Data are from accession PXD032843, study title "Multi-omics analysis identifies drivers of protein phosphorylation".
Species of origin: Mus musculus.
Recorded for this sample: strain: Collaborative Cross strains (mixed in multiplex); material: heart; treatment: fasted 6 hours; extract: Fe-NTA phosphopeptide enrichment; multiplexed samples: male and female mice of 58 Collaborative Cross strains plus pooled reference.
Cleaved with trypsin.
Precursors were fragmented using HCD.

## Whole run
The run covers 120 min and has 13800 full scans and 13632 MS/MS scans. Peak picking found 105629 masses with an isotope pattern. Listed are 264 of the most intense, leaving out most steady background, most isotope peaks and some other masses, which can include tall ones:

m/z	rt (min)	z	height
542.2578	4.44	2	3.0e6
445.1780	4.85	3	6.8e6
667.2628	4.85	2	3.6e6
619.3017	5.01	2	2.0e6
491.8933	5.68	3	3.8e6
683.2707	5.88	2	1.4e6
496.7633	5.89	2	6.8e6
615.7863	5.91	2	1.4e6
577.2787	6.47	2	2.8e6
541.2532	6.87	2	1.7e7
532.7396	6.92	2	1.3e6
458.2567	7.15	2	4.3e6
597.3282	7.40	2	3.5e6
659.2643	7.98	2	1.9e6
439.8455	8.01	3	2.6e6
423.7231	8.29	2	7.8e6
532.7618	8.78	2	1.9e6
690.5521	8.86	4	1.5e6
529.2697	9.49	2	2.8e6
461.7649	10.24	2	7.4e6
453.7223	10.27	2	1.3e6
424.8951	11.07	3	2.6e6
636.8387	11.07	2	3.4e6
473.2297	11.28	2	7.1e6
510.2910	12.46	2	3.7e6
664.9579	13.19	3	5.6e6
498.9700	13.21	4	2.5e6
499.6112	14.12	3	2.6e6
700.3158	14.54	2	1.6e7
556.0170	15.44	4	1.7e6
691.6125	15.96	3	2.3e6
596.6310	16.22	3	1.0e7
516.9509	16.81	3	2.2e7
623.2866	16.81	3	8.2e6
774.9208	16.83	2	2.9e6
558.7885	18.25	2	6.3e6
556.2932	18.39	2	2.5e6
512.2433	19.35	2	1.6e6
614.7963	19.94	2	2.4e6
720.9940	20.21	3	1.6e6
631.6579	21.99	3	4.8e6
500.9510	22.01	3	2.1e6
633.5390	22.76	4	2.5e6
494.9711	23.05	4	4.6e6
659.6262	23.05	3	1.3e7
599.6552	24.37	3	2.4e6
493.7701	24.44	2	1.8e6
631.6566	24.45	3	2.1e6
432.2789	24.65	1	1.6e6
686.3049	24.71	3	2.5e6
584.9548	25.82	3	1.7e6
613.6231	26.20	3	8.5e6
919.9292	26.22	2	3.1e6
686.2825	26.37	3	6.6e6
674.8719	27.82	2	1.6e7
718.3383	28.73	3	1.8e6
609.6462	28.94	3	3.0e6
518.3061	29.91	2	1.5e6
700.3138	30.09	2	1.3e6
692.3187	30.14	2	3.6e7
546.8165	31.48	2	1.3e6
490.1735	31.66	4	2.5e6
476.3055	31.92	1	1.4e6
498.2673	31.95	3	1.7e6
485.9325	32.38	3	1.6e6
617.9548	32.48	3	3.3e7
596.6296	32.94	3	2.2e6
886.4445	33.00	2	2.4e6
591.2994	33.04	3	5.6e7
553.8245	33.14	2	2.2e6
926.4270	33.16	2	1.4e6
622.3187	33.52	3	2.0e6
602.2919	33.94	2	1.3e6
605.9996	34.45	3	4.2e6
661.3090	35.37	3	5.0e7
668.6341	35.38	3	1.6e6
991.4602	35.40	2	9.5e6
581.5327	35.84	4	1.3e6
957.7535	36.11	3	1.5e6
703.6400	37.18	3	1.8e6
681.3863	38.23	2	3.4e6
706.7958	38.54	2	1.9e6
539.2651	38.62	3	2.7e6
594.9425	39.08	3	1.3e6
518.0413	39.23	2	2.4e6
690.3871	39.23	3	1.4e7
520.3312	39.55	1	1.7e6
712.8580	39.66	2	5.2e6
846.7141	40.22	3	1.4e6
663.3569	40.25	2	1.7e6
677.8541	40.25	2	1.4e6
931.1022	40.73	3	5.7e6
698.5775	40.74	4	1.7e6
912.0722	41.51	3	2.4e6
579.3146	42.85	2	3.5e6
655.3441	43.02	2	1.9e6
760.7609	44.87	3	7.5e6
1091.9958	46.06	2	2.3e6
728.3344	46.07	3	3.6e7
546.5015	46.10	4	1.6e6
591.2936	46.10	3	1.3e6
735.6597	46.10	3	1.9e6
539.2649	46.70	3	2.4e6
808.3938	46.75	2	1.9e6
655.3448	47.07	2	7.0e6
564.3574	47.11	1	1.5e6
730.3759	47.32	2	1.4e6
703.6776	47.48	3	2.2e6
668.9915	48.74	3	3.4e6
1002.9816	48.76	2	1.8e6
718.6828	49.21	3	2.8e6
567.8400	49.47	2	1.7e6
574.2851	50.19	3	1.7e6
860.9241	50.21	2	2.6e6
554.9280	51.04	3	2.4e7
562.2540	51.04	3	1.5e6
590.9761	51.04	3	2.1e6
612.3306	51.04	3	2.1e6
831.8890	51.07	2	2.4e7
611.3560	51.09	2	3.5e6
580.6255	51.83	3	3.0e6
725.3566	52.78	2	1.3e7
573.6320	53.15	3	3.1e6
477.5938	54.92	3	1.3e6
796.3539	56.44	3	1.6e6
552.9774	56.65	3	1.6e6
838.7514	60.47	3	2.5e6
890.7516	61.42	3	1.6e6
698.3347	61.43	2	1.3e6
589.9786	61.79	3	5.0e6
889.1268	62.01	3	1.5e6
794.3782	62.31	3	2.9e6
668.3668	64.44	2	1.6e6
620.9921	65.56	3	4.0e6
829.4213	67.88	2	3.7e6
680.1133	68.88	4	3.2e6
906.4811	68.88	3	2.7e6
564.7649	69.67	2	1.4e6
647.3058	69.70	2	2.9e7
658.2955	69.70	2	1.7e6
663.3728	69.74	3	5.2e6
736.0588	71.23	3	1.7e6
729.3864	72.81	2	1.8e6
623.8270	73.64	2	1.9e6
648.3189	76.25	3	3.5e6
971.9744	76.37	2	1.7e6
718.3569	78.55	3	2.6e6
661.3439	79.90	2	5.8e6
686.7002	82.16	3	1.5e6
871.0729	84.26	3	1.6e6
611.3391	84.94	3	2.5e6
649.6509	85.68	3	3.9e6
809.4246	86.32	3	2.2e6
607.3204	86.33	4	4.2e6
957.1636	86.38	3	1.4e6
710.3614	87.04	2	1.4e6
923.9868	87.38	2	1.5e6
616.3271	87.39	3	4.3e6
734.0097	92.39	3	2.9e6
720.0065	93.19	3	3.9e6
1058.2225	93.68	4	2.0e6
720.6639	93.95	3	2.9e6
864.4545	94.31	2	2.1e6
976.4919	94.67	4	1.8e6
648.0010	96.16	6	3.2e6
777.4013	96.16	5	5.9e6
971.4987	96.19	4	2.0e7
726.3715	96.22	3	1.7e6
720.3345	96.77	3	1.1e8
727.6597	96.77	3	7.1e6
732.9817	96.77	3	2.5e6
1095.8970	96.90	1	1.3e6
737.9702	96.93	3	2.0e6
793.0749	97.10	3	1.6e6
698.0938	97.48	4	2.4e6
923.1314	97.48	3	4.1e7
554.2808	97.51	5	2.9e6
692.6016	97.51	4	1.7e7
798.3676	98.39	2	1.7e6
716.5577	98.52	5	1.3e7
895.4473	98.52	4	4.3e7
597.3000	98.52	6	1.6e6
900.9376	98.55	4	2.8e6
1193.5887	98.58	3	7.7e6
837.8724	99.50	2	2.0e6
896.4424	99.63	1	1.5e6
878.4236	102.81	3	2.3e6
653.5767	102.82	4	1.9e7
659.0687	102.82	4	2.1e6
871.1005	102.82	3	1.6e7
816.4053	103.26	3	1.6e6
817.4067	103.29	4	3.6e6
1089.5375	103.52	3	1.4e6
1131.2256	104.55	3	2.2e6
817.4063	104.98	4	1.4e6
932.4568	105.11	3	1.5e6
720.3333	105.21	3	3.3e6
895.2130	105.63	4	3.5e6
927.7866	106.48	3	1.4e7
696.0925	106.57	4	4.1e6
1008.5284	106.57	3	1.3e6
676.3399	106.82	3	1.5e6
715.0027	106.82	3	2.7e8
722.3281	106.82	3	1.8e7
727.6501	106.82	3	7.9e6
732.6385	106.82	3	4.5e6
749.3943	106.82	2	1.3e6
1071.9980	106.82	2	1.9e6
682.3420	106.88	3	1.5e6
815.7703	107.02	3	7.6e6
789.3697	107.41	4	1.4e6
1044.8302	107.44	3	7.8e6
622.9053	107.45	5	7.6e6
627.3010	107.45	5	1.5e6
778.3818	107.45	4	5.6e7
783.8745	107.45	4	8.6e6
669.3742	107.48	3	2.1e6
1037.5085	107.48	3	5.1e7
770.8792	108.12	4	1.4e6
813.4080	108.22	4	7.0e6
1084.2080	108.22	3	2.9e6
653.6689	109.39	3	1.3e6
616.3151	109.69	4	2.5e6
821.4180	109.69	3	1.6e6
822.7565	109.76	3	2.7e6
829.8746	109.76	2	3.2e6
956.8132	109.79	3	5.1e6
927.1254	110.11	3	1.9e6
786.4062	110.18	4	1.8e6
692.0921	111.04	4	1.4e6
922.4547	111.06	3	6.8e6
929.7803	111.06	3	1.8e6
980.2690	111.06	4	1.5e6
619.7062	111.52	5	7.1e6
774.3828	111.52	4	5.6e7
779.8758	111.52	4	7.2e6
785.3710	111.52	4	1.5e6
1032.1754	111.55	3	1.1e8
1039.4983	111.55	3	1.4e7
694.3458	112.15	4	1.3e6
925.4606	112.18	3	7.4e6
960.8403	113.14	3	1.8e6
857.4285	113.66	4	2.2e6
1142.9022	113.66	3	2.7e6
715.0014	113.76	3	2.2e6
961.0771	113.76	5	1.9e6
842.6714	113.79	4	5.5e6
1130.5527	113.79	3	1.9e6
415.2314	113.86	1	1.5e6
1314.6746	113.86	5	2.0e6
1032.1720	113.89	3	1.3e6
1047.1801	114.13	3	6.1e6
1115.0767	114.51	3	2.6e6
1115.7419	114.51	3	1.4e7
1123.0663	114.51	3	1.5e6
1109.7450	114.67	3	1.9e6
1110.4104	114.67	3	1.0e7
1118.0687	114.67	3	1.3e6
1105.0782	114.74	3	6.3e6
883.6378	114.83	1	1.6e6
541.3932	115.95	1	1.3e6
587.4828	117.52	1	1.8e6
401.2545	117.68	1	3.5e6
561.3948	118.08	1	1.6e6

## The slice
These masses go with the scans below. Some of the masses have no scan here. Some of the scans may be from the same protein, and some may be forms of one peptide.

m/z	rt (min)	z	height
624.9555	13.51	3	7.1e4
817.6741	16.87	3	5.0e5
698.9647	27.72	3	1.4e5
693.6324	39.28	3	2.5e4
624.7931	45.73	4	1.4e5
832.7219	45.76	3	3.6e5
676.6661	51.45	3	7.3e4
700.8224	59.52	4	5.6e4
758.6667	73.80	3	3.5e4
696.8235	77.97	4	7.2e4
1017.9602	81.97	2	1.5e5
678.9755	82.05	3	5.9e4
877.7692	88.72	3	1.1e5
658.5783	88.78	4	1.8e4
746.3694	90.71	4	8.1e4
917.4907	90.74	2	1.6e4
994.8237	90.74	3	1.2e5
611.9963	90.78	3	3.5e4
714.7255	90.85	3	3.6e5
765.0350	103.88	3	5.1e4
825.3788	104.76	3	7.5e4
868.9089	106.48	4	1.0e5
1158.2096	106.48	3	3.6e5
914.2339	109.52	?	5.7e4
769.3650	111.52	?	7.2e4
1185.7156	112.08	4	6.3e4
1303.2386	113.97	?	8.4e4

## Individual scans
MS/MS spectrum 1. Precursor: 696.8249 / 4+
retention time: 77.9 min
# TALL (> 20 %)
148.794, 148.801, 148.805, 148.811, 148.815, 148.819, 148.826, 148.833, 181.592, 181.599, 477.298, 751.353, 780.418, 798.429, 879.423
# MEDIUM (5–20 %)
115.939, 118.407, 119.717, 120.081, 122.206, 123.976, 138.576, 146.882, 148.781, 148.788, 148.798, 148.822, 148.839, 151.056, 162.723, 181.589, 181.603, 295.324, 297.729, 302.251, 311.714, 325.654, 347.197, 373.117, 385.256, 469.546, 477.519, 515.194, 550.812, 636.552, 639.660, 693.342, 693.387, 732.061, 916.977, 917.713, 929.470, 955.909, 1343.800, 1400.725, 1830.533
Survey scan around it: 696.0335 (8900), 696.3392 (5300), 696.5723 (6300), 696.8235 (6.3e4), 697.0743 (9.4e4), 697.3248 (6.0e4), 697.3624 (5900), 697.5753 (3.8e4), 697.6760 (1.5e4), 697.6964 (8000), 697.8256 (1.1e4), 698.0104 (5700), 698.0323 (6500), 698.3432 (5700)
Peptide call: [+304.2071]-ATFSSMSGLDSVSDSGEGRGS[+79.9663]PLR
Confidence: very low
Other contenders: [+304.2071]-ATFSSMSGLDSVS[+79.9663]DSGEGRGSPLR, very low; [+304.2071]-ATFSSMSGLDS[+79.9663]VSDSGEGRGSPLR, very low; [+304.2071]-ATFSSMSGLDSVSDS[+79.9663]GEGRGSPLR, very low
The fragments leave the site open.
Protein: LIM domain only 7 (Lmo7, A0AAQ4VMW3), if the peptide is right
Fragment assignments for the leading candidate: y3 at 385.256, b2 at 477.298, b5 at 798.429, b6 at 929.470, y14-H3PO4++ at 693.342, y18-H3PO4++ at 879.423, b4-H2O at 693.387, b5-H2O at 780.418, immonium F at 120.081

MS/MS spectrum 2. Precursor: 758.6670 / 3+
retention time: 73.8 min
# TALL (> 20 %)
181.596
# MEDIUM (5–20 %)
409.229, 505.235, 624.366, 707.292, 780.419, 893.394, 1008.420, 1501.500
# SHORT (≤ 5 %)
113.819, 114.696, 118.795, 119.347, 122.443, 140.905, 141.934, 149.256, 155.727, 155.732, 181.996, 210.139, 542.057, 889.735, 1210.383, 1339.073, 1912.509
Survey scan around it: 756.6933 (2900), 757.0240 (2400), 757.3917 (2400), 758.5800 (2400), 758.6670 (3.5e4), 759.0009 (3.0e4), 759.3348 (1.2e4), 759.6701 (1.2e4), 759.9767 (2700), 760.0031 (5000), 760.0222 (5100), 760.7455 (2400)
Peptide call: [+304.2071]-ATFSS[+79.9663]MSGLDSVSDSGEGR
Confidence: low
Other contenders: [+304.2071]-ATFS[+79.9663]SMSGLDSVSDSGEGR, very low; [+304.2071]-ATFSSMS[+79.9663]GLDSVSDSGEGR, very low
The fragments leave the site open.
Protein: LIM domain only 7 (Lmo7, A0AAQ4VMW3)
Fragment assignments for the leading candidate: y5 at 505.235, y7 at 707.292, y9 at 893.394, y10 at 1008.420, b3 at 624.366, b5-H3PO4 at 780.419

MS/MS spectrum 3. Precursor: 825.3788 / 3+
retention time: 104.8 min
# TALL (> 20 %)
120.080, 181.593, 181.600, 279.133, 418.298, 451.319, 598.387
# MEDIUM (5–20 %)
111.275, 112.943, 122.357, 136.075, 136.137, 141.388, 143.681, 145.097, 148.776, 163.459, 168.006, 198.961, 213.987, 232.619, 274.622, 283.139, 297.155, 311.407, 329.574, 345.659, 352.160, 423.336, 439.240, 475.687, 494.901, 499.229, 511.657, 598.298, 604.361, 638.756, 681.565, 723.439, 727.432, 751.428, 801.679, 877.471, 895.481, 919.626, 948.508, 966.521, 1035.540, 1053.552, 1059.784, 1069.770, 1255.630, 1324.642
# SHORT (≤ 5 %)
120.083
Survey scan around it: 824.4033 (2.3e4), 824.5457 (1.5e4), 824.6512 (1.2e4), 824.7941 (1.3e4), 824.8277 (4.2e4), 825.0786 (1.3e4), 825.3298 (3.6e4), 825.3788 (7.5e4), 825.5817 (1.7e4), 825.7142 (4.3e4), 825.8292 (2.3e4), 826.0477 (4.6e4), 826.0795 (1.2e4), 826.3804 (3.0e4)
Peptide call: [+304.2071]-LADFGSASMAS[+79.9663]PANSFVGTPY
Confidence: low
Other contenders: [+304.2071]-LADFGSASMASPANSFVGT[+79.9663]PY, very low; [+304.2071]-LADFGSASMASPANS[+79.9663]FVGTPY, very low
The fragments leave the site open.
Protein: Serine/threonine-protein kinase TAO1 (Taok1, Q5F2E8) (or a close relative)
Fragment assignments for the leading candidate: y2 at 279.133, b1 at 418.298, b3 at 604.361, b4 at 751.428, b6 at 895.481, b7 at 966.521, b8 at 1053.552, b10 at 1255.630, b6-H2O at 877.471, b7-H2O at 948.508, b8-H2O at 1035.540, b11-H3PO4 at 1324.642, a4 at 723.439, int PAN at 283.139, immonium F at 120.080, immonium Y at 136.075

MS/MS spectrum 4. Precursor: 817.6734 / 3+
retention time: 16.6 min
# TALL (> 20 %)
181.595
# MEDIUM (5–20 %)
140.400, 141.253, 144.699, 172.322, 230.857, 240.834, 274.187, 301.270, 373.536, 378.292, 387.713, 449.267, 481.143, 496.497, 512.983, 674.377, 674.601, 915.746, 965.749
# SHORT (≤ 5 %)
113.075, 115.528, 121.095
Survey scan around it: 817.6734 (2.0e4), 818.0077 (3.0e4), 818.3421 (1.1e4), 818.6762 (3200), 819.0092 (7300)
Peptide call: [+304.2071]-SGPQC[+57.0215]SS[+79.9663]PTC[+57.0215]QEETEDVR
Confidence: low
Other contenders: [+304.2071]-SGPQC[+57.0215]S[+79.9663]SPTC[+57.0215]QEETEDVR, very low; [+304.2071]-SGPQC[+57.0215]SSPTC[+57.0215]QEET[+79.9663]EDVR, very low
The fragments leave the site open.
Protein: Palmdelphin (Palmd, Q9JHU2), if the peptide is right
Fragment assignments for the leading candidate: y2 at 274.187, b2 at 449.267, b4 at 674.377

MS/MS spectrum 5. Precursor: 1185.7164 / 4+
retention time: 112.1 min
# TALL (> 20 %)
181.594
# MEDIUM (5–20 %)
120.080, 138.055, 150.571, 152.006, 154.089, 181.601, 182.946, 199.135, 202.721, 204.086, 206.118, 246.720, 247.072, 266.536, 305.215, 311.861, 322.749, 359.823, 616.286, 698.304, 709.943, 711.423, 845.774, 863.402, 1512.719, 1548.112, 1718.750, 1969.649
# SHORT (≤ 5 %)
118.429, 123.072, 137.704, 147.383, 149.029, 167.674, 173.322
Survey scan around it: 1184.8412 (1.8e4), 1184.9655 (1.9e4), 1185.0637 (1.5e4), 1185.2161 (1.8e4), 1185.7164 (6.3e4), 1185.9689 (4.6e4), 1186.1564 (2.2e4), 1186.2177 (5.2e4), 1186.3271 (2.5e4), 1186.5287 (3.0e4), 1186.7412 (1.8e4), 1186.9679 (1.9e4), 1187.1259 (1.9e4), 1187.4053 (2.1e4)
Peptide call: no confident match

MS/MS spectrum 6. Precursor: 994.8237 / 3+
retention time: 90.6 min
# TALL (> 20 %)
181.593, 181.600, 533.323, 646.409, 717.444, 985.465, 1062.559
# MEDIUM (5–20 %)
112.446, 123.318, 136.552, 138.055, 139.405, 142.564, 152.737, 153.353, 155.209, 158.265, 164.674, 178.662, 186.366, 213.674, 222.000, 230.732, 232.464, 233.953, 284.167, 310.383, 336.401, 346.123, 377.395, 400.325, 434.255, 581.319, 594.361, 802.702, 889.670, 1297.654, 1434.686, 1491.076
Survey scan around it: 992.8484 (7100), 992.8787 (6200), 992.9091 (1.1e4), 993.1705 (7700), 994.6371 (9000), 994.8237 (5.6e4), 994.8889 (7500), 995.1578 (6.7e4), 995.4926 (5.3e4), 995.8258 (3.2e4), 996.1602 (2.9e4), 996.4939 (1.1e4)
Peptide call: [+304.2071]-EVIATEDVASLSS[+79.9663]PTLPSSSLSHDR
Confidence: low
Other contenders: [+304.2071]-EVIATEDVASLS[+79.9663]SPTLPSSSLSHDR, very low; [+304.2071]-EVIATEDVAS[+79.9663]LSSPTLPSSSLSHDR, very low; [+304.2071]-EVIATEDVASLSSPT[+79.9663]LPSSSLSHDR, very low
The fragments leave the site open.
Protein: LIM domain only 7 (Lmo7, A0AAQ4VMW3)
Fragment assignments for the leading candidate: y9 at 985.465, b1 at 434.255, b2 at 533.323, b3 at 646.409, b4 at 717.444, b7 at 1062.559, int TED at 346.123

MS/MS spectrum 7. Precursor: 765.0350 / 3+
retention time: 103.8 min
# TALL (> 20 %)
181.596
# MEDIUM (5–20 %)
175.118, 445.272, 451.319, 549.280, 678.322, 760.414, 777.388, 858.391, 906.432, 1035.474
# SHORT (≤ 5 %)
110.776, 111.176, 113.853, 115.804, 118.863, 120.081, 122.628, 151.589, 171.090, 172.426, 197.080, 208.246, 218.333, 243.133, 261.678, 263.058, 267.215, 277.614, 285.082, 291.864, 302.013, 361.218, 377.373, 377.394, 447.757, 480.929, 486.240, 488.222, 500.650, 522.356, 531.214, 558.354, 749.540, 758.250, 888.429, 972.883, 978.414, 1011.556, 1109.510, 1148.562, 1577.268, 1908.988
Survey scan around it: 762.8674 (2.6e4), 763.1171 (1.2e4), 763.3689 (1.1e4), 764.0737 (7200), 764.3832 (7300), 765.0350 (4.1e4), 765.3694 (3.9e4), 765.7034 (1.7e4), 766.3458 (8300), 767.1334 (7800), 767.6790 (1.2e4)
Peptide call: [+304.2071]-AS[+79.9663]LSDLSSLEEVEGMSVR
Confidence: high
Other contenders: [+304.2071]-ASLS[+79.9663]DLSSLEEVEGMSVR, very low
The fragments leave the site open.
Protein: E3 ubiquitin-protein ligase RNF34 (Rnf34, Q99KR6)
Fragment assignments for the leading candidate: y1 at 175.118, y3 at 361.218, y5 at 549.280, y6 at 678.322, y7 at 777.388, y8 at 906.432, y9 at 1035.474, y10 at 1148.562, b5 at 858.391, y8-H2O at 888.429, b2-H3PO4 at 445.272, b3-H3PO4 at 558.354, b5-H3PO4 at 760.414

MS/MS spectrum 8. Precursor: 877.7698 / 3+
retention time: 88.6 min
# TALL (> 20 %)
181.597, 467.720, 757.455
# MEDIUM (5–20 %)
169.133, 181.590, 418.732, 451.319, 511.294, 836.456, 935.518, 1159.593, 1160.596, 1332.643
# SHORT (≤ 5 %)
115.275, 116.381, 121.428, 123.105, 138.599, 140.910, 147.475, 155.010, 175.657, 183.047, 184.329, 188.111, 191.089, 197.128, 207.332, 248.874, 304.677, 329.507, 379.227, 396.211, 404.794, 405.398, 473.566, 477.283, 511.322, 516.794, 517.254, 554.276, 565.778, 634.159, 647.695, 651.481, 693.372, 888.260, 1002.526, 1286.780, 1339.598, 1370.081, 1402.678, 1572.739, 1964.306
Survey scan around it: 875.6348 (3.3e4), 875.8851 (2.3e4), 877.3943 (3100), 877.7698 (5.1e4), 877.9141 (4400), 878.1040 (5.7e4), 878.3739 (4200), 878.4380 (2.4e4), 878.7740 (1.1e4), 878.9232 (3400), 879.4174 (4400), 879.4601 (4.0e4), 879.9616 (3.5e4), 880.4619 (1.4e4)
Peptide call: [+304.2071]-HS[+79.9663]PLDVPVAGDGTEDPSLTALR
Confidence: high
Other contenders: none close
Protein: Palmdelphin (Palmd, Q9JHU2)
Fragment assignments: y7 at 757.455, y7++ at 379.227, y11 at 1159.593, y14 at 1402.678, b5++ at 467.720, b6++ at 517.254, b7++ at 565.778, b2-H3PO4 at 511.294, b3-H3PO4++ at 304.677, b5-H3PO4 at 836.456, b5-H3PO4++ at 418.732, b6-H3PO4 at 935.518, b7-H3PO4++ at 516.794, y11 iso1 at 1160.596

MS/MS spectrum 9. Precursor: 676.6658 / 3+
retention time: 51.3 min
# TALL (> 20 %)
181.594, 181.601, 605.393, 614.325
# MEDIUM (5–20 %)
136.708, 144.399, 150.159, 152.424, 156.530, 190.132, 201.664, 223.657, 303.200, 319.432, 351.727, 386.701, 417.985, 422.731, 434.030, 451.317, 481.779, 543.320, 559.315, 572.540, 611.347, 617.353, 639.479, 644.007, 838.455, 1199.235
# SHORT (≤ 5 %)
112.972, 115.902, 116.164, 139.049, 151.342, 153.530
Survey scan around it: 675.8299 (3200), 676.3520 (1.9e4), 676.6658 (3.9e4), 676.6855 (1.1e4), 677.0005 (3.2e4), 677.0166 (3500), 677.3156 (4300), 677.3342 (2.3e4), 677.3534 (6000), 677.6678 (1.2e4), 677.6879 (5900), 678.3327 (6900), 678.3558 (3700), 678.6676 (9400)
Peptide call: [+304.2071]-MELS[+79.9663]PSRAS[+79.9663]PGK[+304.2071]
Confidence: moderate
Other contenders: [+304.2071]-MELS[+79.9663]PS[+79.9663]RASPGK[+304.2071], very low
The fragments leave the site open.
Protein: Palmdelphin (Palmd, Q9JHU2)
Fragment assignments for the leading candidate: y1 at 451.317, y3 at 605.393, y3++ at 303.200, y4++ at 386.701, y8-H3PO4++ at 543.320, precursor-H3PO4+++ at 644.007

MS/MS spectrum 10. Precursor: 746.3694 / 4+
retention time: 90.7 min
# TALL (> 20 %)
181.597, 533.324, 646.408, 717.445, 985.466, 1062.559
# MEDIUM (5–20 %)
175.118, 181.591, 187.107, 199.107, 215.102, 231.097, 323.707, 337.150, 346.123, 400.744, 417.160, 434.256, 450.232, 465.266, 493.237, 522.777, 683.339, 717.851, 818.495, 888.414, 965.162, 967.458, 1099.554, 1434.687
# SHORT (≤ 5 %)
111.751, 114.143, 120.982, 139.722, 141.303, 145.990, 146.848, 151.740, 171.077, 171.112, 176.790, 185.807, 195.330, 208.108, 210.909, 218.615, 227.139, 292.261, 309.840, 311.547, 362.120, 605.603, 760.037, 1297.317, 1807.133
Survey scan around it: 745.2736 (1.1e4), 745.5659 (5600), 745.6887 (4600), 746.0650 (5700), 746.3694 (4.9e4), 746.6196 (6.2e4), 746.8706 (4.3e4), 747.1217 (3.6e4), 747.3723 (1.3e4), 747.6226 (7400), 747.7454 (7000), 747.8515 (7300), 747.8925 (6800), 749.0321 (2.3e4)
Peptide call: [+304.2071]-EVIATEDVASLSS[+79.9663]PTLPSSSLSHDR
Confidence: moderate
Other contenders: [+304.2071]-EVIATEDVASLSSPT[+79.9663]LPSSSLSHDR, very low
The fragments leave the site open.
Protein: LIM domain only 7 (Lmo7, A0AAQ4VMW3)
Fragment assignments for the leading candidate: y1 at 175.118, y8 at 888.414, y9 at 985.466, y9++ at 493.237, b1 at 434.256, b2 at 533.324, b3 at 646.408, b4 at 717.445, b5 at 818.495, b7 at 1062.559, y9-H2O at 967.458, y13-H3PO4++ at 683.339, int VA at 171.112, int DV-CO at 187.107, int PT at 199.107, int DV at 215.102, int TE at 231.097, int TED at 346.123, int ATED at 417.160

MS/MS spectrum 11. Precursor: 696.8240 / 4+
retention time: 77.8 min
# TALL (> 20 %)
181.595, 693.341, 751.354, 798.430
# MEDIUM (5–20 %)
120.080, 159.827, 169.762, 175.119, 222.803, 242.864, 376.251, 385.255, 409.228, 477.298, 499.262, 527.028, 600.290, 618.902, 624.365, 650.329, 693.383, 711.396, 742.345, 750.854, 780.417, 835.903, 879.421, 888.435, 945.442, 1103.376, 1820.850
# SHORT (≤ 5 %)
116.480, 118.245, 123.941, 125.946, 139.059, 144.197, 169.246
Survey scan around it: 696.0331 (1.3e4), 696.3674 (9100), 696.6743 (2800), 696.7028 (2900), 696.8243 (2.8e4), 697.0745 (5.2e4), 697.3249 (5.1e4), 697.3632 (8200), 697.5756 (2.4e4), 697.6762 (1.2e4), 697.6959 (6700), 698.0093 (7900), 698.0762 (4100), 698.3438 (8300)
Peptide call: [+304.2071]-ATFSSMSGLDSVSDSGEGRGS[+79.9663]PLR
Confidence: moderate
Other contenders: [+304.2071]-ATFSSMSGLDSVSDS[+79.9663]GEGRGSPLR, very low
The fragments leave the site open.
Protein: LIM domain only 7 (Lmo7, A0AAQ4VMW3)
Fragment assignments for the leading candidate: y1 at 175.119, y3 at 385.255, b1 at 376.251, b2 at 477.298, b3 at 624.365, b4 at 711.396, b5 at 798.430, y10-H3PO4++ at 499.262, y12-H3PO4++ at 600.290, y14-H3PO4++ at 693.341, y15-H3PO4++ at 750.854, y17-H3PO4++ at 835.903, y18-H3PO4++ at 879.421, b4-H2O at 693.383, b5-H2O at 780.417, immonium F at 120.080

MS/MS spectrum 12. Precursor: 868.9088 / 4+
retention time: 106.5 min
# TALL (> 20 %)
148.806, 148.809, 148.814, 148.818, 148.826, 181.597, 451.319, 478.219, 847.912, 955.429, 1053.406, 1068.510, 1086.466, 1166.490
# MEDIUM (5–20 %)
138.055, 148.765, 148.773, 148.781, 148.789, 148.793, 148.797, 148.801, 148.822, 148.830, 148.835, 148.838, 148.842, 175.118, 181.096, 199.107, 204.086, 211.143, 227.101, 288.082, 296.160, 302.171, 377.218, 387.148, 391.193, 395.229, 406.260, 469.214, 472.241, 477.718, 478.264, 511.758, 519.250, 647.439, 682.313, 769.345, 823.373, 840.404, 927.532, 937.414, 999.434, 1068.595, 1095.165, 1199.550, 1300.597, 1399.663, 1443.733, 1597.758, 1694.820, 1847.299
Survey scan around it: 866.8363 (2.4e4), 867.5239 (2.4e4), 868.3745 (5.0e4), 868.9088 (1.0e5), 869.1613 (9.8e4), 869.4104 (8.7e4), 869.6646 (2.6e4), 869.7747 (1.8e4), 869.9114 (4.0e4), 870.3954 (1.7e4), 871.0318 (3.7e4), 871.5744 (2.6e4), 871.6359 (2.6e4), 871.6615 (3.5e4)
Peptide call: [+304.2071]-TYS[+79.9663]SDDILDDGVLPPTVTLSETSYQSER
Confidence: moderate
Other contenders: [+304.2071]-TYSS[+79.9663]DDILDDGVLPPTVTLSETSYQSER, very low
The fragments leave the site open.
Protein: LIM domain only 7 (Lmo7, A0AAQ4VMW3)
Fragment assignments for the leading candidate: y1 at 175.118, y3 at 391.193, y4 at 519.250, y5 at 682.313, y6 at 769.345, y8 at 999.434, y9 at 1086.466, y10 at 1199.550, y11 at 1300.597, y12 at 1399.663, y14 at 1597.758, y15 at 1694.820, y15++ at 847.912, b1 at 406.260, b6 at 1053.406, b7 at 1166.490, b5-H3PO4 at 840.404, b6-H3PO4 at 955.429, b7-H3PO4 at 1068.510, int DDG at 288.082, int PPT at 296.160, int TVT at 302.171, int DDGV at 387.148, int PPTV at 395.229

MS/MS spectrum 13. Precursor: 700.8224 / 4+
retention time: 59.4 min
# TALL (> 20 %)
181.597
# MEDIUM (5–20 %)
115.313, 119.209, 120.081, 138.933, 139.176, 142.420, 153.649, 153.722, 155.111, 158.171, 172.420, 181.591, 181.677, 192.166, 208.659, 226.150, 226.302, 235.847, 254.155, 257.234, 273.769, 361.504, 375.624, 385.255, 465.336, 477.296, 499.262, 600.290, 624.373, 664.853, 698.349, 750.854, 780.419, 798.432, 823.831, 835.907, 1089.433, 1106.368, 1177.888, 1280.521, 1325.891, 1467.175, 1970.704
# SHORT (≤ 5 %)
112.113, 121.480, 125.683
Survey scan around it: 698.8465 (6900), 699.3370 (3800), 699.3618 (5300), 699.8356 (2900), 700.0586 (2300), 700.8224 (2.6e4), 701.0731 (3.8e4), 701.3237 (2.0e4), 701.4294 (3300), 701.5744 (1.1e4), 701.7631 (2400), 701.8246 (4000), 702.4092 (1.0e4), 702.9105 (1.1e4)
Peptide call: [+304.2071]-ATFSSM[+15.9949]SGLDSVSDSGEGRGS[+79.9663]PLR
Confidence: moderate
Other contenders: [+304.2071]-ATFSSM[+15.9949]SGLDSVSDS[+79.9663]GEGRGSPLR, very low
The fragments leave the site open.
Protein: LIM domain only 7 (Lmo7, A0AAQ4VMW3)
Fragment assignments for the leading candidate: y3 at 385.255, b2 at 477.296, b3 at 624.373, b5 at 798.432, y10-H3PO4++ at 499.262, y12-NH3 at 1280.521, y12-H3PO4++ at 600.290, y15-H3PO4++ at 750.854, y17-H3PO4++ at 835.907, b5-H2O at 780.419, immonium F at 120.081

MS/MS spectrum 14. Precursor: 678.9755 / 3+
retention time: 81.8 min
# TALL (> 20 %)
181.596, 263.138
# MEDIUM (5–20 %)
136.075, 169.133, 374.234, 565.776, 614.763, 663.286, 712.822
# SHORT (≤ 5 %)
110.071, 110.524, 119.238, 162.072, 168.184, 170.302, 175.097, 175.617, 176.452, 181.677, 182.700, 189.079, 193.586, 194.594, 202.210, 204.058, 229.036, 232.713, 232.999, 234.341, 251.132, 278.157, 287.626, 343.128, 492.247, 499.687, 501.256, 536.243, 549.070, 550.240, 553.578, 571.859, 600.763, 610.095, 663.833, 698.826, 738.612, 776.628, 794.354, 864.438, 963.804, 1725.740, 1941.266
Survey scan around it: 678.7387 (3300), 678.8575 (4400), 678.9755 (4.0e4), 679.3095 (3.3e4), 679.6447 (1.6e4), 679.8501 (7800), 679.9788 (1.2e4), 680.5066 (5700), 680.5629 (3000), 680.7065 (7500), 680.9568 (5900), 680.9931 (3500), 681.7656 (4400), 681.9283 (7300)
Peptide call: [+304.2071]-S[+79.9663]PTEYHEPVYANPF
Confidence: high
Other contenders: [+304.2071]-SPT[+79.9663]EYHEPVYANPF, very low
The fragments leave the site open.
Protein: Palmdelphin (Palmd, Q9JHU2)
Fragment assignments for the leading candidate: y2 at 263.138, b6++ at 550.240, b7++ at 614.763, b8++ at 663.286, b9++ at 712.822, b10++ at 794.354, b5-H3PO4 at 864.438, b6-H3PO4++ at 501.256, b7-H3PO4++ at 565.776, b9-H3PO4++ at 663.833, immonium H at 110.071, immonium Y at 136.075

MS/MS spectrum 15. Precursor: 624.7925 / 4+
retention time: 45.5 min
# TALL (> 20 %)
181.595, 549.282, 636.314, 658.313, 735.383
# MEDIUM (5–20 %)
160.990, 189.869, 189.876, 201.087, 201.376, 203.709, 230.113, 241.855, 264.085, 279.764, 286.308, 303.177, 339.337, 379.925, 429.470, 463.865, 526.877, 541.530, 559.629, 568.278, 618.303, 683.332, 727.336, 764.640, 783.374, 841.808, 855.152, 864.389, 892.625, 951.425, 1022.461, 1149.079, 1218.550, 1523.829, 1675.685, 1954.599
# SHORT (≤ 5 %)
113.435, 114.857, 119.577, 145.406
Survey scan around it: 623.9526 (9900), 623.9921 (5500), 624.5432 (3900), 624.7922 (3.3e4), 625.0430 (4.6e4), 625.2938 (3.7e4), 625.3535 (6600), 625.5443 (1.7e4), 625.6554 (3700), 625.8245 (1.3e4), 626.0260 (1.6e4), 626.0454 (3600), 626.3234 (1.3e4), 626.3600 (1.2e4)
Peptide call: [+304.2071]-EDSVVAETQLASHS[+79.9663]PEEQR
Confidence: very high
Other contenders: none close
Protein: LIM domain only 7 (Lmo7, A0AAQ4VMW3)
Fragment assignments: y2 at 303.177, y5 at 658.313, b2 at 549.282, b3 at 636.314, b4 at 735.383, y6-H3PO4 at 727.336, y7-H3PO4 at 864.389, y8-H3PO4 at 951.425, y9-H3PO4 at 1022.461, y10-H3PO4++ at 568.278, b3-H2O at 618.303, int AE at 201.087, int TQ at 230.113

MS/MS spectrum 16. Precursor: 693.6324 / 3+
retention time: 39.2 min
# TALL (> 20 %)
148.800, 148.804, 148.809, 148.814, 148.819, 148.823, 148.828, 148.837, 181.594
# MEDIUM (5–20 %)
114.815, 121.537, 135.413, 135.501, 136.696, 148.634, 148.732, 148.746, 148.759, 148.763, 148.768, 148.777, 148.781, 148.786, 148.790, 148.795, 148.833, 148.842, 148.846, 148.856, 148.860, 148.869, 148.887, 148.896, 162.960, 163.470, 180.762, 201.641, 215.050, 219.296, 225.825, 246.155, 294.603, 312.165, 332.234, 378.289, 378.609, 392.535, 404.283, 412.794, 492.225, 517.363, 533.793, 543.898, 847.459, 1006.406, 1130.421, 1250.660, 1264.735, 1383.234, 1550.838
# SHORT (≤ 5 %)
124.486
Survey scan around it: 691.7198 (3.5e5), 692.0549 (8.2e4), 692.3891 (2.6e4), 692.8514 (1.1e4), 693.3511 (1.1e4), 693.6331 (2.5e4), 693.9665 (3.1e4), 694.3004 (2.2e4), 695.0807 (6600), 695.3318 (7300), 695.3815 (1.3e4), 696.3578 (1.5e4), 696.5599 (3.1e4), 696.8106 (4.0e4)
Peptide call: [+304.2071]-VIENT[+79.9663]DGSEEEMDAR
Confidence: low
Other contenders: [+304.2071]-VIENTDGS[+79.9663]EEEMDAR, very low
The fragments leave the site open.
Protein: Myosin-11 (Myh11, O08638)
Fragment assignments for the leading candidate: y2 at 246.155, y4 at 492.225, b1 at 404.283, b2 at 517.363

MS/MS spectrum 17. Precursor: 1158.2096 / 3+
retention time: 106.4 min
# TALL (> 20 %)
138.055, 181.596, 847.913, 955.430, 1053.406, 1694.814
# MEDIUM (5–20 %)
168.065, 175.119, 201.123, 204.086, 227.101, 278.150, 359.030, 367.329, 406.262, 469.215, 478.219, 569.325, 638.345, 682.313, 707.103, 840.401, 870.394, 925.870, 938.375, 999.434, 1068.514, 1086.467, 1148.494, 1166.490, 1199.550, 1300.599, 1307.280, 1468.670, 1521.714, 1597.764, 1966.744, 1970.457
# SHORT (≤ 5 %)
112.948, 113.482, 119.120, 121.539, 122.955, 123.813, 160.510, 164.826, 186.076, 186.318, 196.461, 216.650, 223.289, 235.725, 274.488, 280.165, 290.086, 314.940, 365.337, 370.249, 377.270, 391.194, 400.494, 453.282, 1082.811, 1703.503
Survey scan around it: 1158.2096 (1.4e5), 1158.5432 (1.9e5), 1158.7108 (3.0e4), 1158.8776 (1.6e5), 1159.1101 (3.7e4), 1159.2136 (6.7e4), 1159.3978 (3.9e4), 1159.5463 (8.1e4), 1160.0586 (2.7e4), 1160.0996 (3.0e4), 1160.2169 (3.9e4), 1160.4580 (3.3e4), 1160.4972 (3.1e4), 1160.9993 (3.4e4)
Peptide call: [+304.2071]-TYS[+79.9663]SDDILDDGVLPPTVTLSETSYQSER
Confidence: moderate
Other contenders: [+304.2071]-TYSS[+79.9663]DDILDDGVLPPTVTLSETSYQSER, very low
The fragments leave the site open.
Protein: LIM domain only 7 (Lmo7, A0AAQ4VMW3)
Fragment assignments for the leading candidate: y1 at 175.119, y3 at 391.194, y5 at 682.313, y7 at 870.394, y8 at 999.434, y9 at 1086.467, y10 at 1199.550, y11 at 1300.599, y14 at 1597.764, y15 at 1694.814, y15++ at 847.913, b1 at 406.262, b2 at 569.325, b5 at 938.375, b6 at 1053.406, b7 at 1166.490, b3-H3PO4 at 638.345, b5-H3PO4 at 840.401, b6-H3PO4 at 955.430, b7-H3PO4 at 1068.514, b11-H3PO4 at 1468.670, int TV at 201.123

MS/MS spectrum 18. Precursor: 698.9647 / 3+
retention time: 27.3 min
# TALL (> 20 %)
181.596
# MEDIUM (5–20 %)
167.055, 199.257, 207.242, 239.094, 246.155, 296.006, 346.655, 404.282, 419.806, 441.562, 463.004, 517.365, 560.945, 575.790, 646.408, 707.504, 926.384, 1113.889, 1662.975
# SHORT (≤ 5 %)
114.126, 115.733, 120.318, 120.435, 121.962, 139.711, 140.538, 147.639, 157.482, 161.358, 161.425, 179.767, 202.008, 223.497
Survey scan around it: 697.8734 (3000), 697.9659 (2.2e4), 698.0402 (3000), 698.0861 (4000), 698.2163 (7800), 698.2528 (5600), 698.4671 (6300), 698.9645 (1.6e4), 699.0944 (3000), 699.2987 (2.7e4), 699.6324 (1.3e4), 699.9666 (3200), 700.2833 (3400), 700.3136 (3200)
Peptide call: [+304.2071]-VIENTDGS[+79.9663]EEEM[+15.9949]DAR
Confidence: low
Other contenders: [+304.2071]-VIENT[+79.9663]DGSEEEM[+15.9949]DAR, low
The fragments leave the site open.
Protein: Myosin-11 (Myh11, O08638)
Fragment assignments for the leading candidate: y2 at 246.155, b1 at 404.282, b2 at 517.365, b3 at 646.408

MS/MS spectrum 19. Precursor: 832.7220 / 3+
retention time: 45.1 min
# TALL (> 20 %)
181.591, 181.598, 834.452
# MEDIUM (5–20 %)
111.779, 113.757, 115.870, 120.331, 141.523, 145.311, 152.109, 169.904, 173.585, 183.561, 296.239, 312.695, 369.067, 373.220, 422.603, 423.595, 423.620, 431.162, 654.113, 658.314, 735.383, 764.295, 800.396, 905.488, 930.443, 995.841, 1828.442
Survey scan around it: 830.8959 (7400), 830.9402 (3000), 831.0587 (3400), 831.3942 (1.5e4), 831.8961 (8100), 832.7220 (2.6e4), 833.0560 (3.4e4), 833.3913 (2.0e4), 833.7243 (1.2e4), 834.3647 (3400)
Peptide call: [+304.2071]-EDSVVAETQLASHS[+79.9663]PEEQR
Confidence: low
Other contenders: [+304.2071]-EDSVVAETQLAS[+79.9663]HSPEEQR, very low
The fragments leave the site open.
Protein: LIM domain only 7 (Lmo7, A0AAQ4VMW3), if the peptide is right
Fragment assignments for the leading candidate: y5 at 658.314, b4 at 735.383, b5 at 834.452, b6 at 905.488

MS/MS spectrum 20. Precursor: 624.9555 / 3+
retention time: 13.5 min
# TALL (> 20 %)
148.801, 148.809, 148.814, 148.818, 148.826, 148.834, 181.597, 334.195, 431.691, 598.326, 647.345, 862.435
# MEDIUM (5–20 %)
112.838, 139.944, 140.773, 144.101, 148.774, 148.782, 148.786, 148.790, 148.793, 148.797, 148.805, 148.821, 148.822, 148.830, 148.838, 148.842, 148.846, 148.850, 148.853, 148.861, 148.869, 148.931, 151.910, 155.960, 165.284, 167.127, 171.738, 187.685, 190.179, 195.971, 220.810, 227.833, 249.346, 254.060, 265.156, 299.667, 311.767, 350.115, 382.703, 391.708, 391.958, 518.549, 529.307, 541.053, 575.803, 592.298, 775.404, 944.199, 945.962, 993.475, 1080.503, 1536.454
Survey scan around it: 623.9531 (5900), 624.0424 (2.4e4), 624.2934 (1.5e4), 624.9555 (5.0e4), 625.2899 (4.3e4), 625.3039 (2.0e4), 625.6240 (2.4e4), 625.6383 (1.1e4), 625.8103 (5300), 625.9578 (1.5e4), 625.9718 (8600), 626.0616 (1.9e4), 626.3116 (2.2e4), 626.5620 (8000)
Peptide call: [+304.2071]-SHS[+79.9663]PSMSQSGSQLR
Confidence: very high
Other contenders: none close
Protein: LIM domain only 7 (Lmo7, A0AAQ4VMW3)
Fragment assignments: y6 at 647.345, y7 at 775.404, y8 at 862.435, y9 at 993.475, y10 at 1080.503, b2 at 529.307, b2++ at 265.156, b3-H3PO4 at 598.326, b3-H3PO4++ at 299.667, b5-H3PO4++ at 391.708, b5-H2O++ at 431.691, precursor-H3PO4+++ at 592.298

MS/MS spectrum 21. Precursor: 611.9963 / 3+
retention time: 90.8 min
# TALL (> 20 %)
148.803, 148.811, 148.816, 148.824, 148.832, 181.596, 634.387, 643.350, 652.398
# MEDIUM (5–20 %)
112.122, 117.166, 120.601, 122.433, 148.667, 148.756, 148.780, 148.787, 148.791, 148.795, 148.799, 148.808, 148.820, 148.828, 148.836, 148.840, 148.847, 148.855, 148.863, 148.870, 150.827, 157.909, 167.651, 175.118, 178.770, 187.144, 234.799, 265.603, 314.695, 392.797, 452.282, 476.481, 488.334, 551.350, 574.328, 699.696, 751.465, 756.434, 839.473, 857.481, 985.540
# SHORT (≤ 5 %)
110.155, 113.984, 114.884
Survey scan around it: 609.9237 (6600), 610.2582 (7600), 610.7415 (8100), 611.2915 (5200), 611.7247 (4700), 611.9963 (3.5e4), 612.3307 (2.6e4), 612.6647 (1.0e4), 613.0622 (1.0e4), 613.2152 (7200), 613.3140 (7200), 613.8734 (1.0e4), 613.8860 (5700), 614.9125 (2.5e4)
Peptide call: [+304.2071]-FVTVQTIS[+79.9663]GTGALR
Confidence: high
Other contenders: none close
Protein: Aspartate aminotransferase, mitochondrial (Got2, P05202)
Fragment assignments: y1 at 175.118, y6 at 574.328, b1 at 452.282, b2 at 551.350, b3 at 652.398, b4 at 751.465, y7-H3PO4 at 643.350, y8-H3PO4 at 756.434, y9-H3PO4 at 857.481, y10-H3PO4 at 985.540, b3-H2O at 634.387

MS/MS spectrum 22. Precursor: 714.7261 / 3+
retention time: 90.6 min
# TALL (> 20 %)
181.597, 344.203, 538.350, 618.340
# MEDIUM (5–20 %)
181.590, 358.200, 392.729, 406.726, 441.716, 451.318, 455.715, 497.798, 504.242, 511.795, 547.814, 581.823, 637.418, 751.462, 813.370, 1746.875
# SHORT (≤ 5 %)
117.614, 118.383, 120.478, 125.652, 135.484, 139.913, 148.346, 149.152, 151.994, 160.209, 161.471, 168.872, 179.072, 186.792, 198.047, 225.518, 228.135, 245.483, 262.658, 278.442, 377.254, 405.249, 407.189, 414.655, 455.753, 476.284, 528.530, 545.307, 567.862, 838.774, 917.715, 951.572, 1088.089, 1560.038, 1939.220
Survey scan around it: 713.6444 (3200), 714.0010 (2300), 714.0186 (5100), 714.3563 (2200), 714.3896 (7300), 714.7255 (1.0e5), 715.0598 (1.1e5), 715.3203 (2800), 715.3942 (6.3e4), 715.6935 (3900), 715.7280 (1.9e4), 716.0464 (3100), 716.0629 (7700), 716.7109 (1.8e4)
Peptide call: [+304.2071]-TET[+79.9663]PPPLASLNVSK[+304.2071]
Confidence: high
Other contenders: [+304.2071]-T[+79.9663]ETPPPLASLNVSK[+304.2071], very low
The fragments leave the site open.
Protein: Protein LSM12 (Lsm12, Q9D0R8)
Fragment assignments for the leading candidate: y1 at 451.318, y2 at 538.350, y3 at 637.418, y4 at 751.462, y6 at 951.572, b4 at 813.370, b3-H3PO4 at 618.340, int PPPL at 405.249, int PPPLA at 476.284

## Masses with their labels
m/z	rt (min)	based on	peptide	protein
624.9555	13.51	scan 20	[+304.2071]-SHS[+79.9663]PSMSQSGSQLR	Lmo7
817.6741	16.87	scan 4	[+304.2071]-SGPQC[+57.0215]SS[+79.9663]PTC[+57.0215]QEETEDVR (only a guess)	Palmd, if the peptide is right
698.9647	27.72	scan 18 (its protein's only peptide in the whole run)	[+304.2071]-VIENTDGS[+79.9663]EEEM[+15.9949]DAR (site uncertain)	Myh11 (rests on one peptide)
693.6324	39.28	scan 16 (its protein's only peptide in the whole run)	[+304.2071]-VIENT[+79.9663]DGSEEEMDAR (site uncertain)	Myh11 (rests on one peptide)
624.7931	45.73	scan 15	[+304.2071]-EDSVVAETQLASHS[+79.9663]PEEQR	Lmo7
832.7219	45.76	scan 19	[+304.2071]-EDSVVAETQLASHS[+79.9663]PEEQR (only a guess)	Lmo7, if the peptide is right
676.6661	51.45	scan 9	[+304.2071]-MELS[+79.9663]PSRAS[+79.9663]PGK[+304.2071] (site uncertain)	Palmd
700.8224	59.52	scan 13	[+304.2071]-ATFSSM[+15.9949]SGLDSVSDSGEGRGS[+79.9663]PLR (site uncertain)	Lmo7
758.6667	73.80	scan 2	[+304.2071]-ATFSS[+79.9663]MSGLDSVSDSGEGR (site uncertain)	Lmo7
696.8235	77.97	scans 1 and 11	[+304.2071]-ATFSSMSGLDSVSDSGEGRGS[+79.9663]PLR (site uncertain)	Lmo7
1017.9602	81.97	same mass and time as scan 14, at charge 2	[+304.2071]-S[+79.9663]PTEYHEPVYANPF (site uncertain)	Palmd
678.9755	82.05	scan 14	[+304.2071]-S[+79.9663]PTEYHEPVYANPF (site uncertain)	Palmd
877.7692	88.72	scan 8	[+304.2071]-HS[+79.9663]PLDVPVAGDGTEDPSLTALR	Palmd
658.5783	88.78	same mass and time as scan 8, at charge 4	[+304.2071]-HS[+79.9663]PLDVPVAGDGTEDPSLTALR	Palmd
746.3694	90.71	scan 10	[+304.2071]-EVIATEDVASLSS[+79.9663]PTLPSSSLSHDR (site uncertain)	Lmo7
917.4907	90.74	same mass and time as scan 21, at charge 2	[+304.2071]-FVTVQTIS[+79.9663]GTGALR	Got2
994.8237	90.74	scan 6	[+304.2071]-EVIATEDVASLSS[+79.9663]PTLPSSSLSHDR (site uncertain)	Lmo7
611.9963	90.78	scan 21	[+304.2071]-FVTVQTIS[+79.9663]GTGALR	Got2
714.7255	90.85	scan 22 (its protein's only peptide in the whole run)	[+304.2071]-TET[+79.9663]PPPLASLNVSK[+304.2071] (site uncertain)	Lsm12 (rests on one peptide)
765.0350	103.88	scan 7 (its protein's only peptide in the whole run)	[+304.2071]-AS[+79.9663]LSDLSSLEEVEGMSVR (site uncertain)	Rnf34 (rests on one peptide)
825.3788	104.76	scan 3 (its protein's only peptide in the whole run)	[+304.2071]-LADFGSASMAS[+79.9663]PANSFVGTPY (site uncertain)	Taok1 (or a close relative) (rests on one peptide)
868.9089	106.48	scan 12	[+304.2071]-TYS[+79.9663]SDDILDDGVLPPTVTLSETSYQSER (site uncertain)	Lmo7
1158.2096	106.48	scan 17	[+304.2071]-TYS[+79.9663]SDDILDDGVLPPTVTLSETSYQSER (site uncertain)	Lmo7
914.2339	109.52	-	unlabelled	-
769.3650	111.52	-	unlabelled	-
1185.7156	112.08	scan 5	unlabelled	-
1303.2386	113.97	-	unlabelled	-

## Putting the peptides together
- Scans 2, 6, 10, 11, 12, 13, 15, 17 and 20: 6 peptides of LIM domain only 7 (Lmo7, A0AAQ4VMW3). These scans cover residues 749-776, 800-818, 970-994, 1000-1023 and 1621-1634 of its 1713 residues. Scans 1 and 19 may belong here too.
- Scans 8, 9 and 14: 3 peptides of Palmdelphin (Palmd, Q9JHU2). These scans cover residues 252-265, 367-378 and 519-540 of its 551 residues. Scan 4 may belong here too.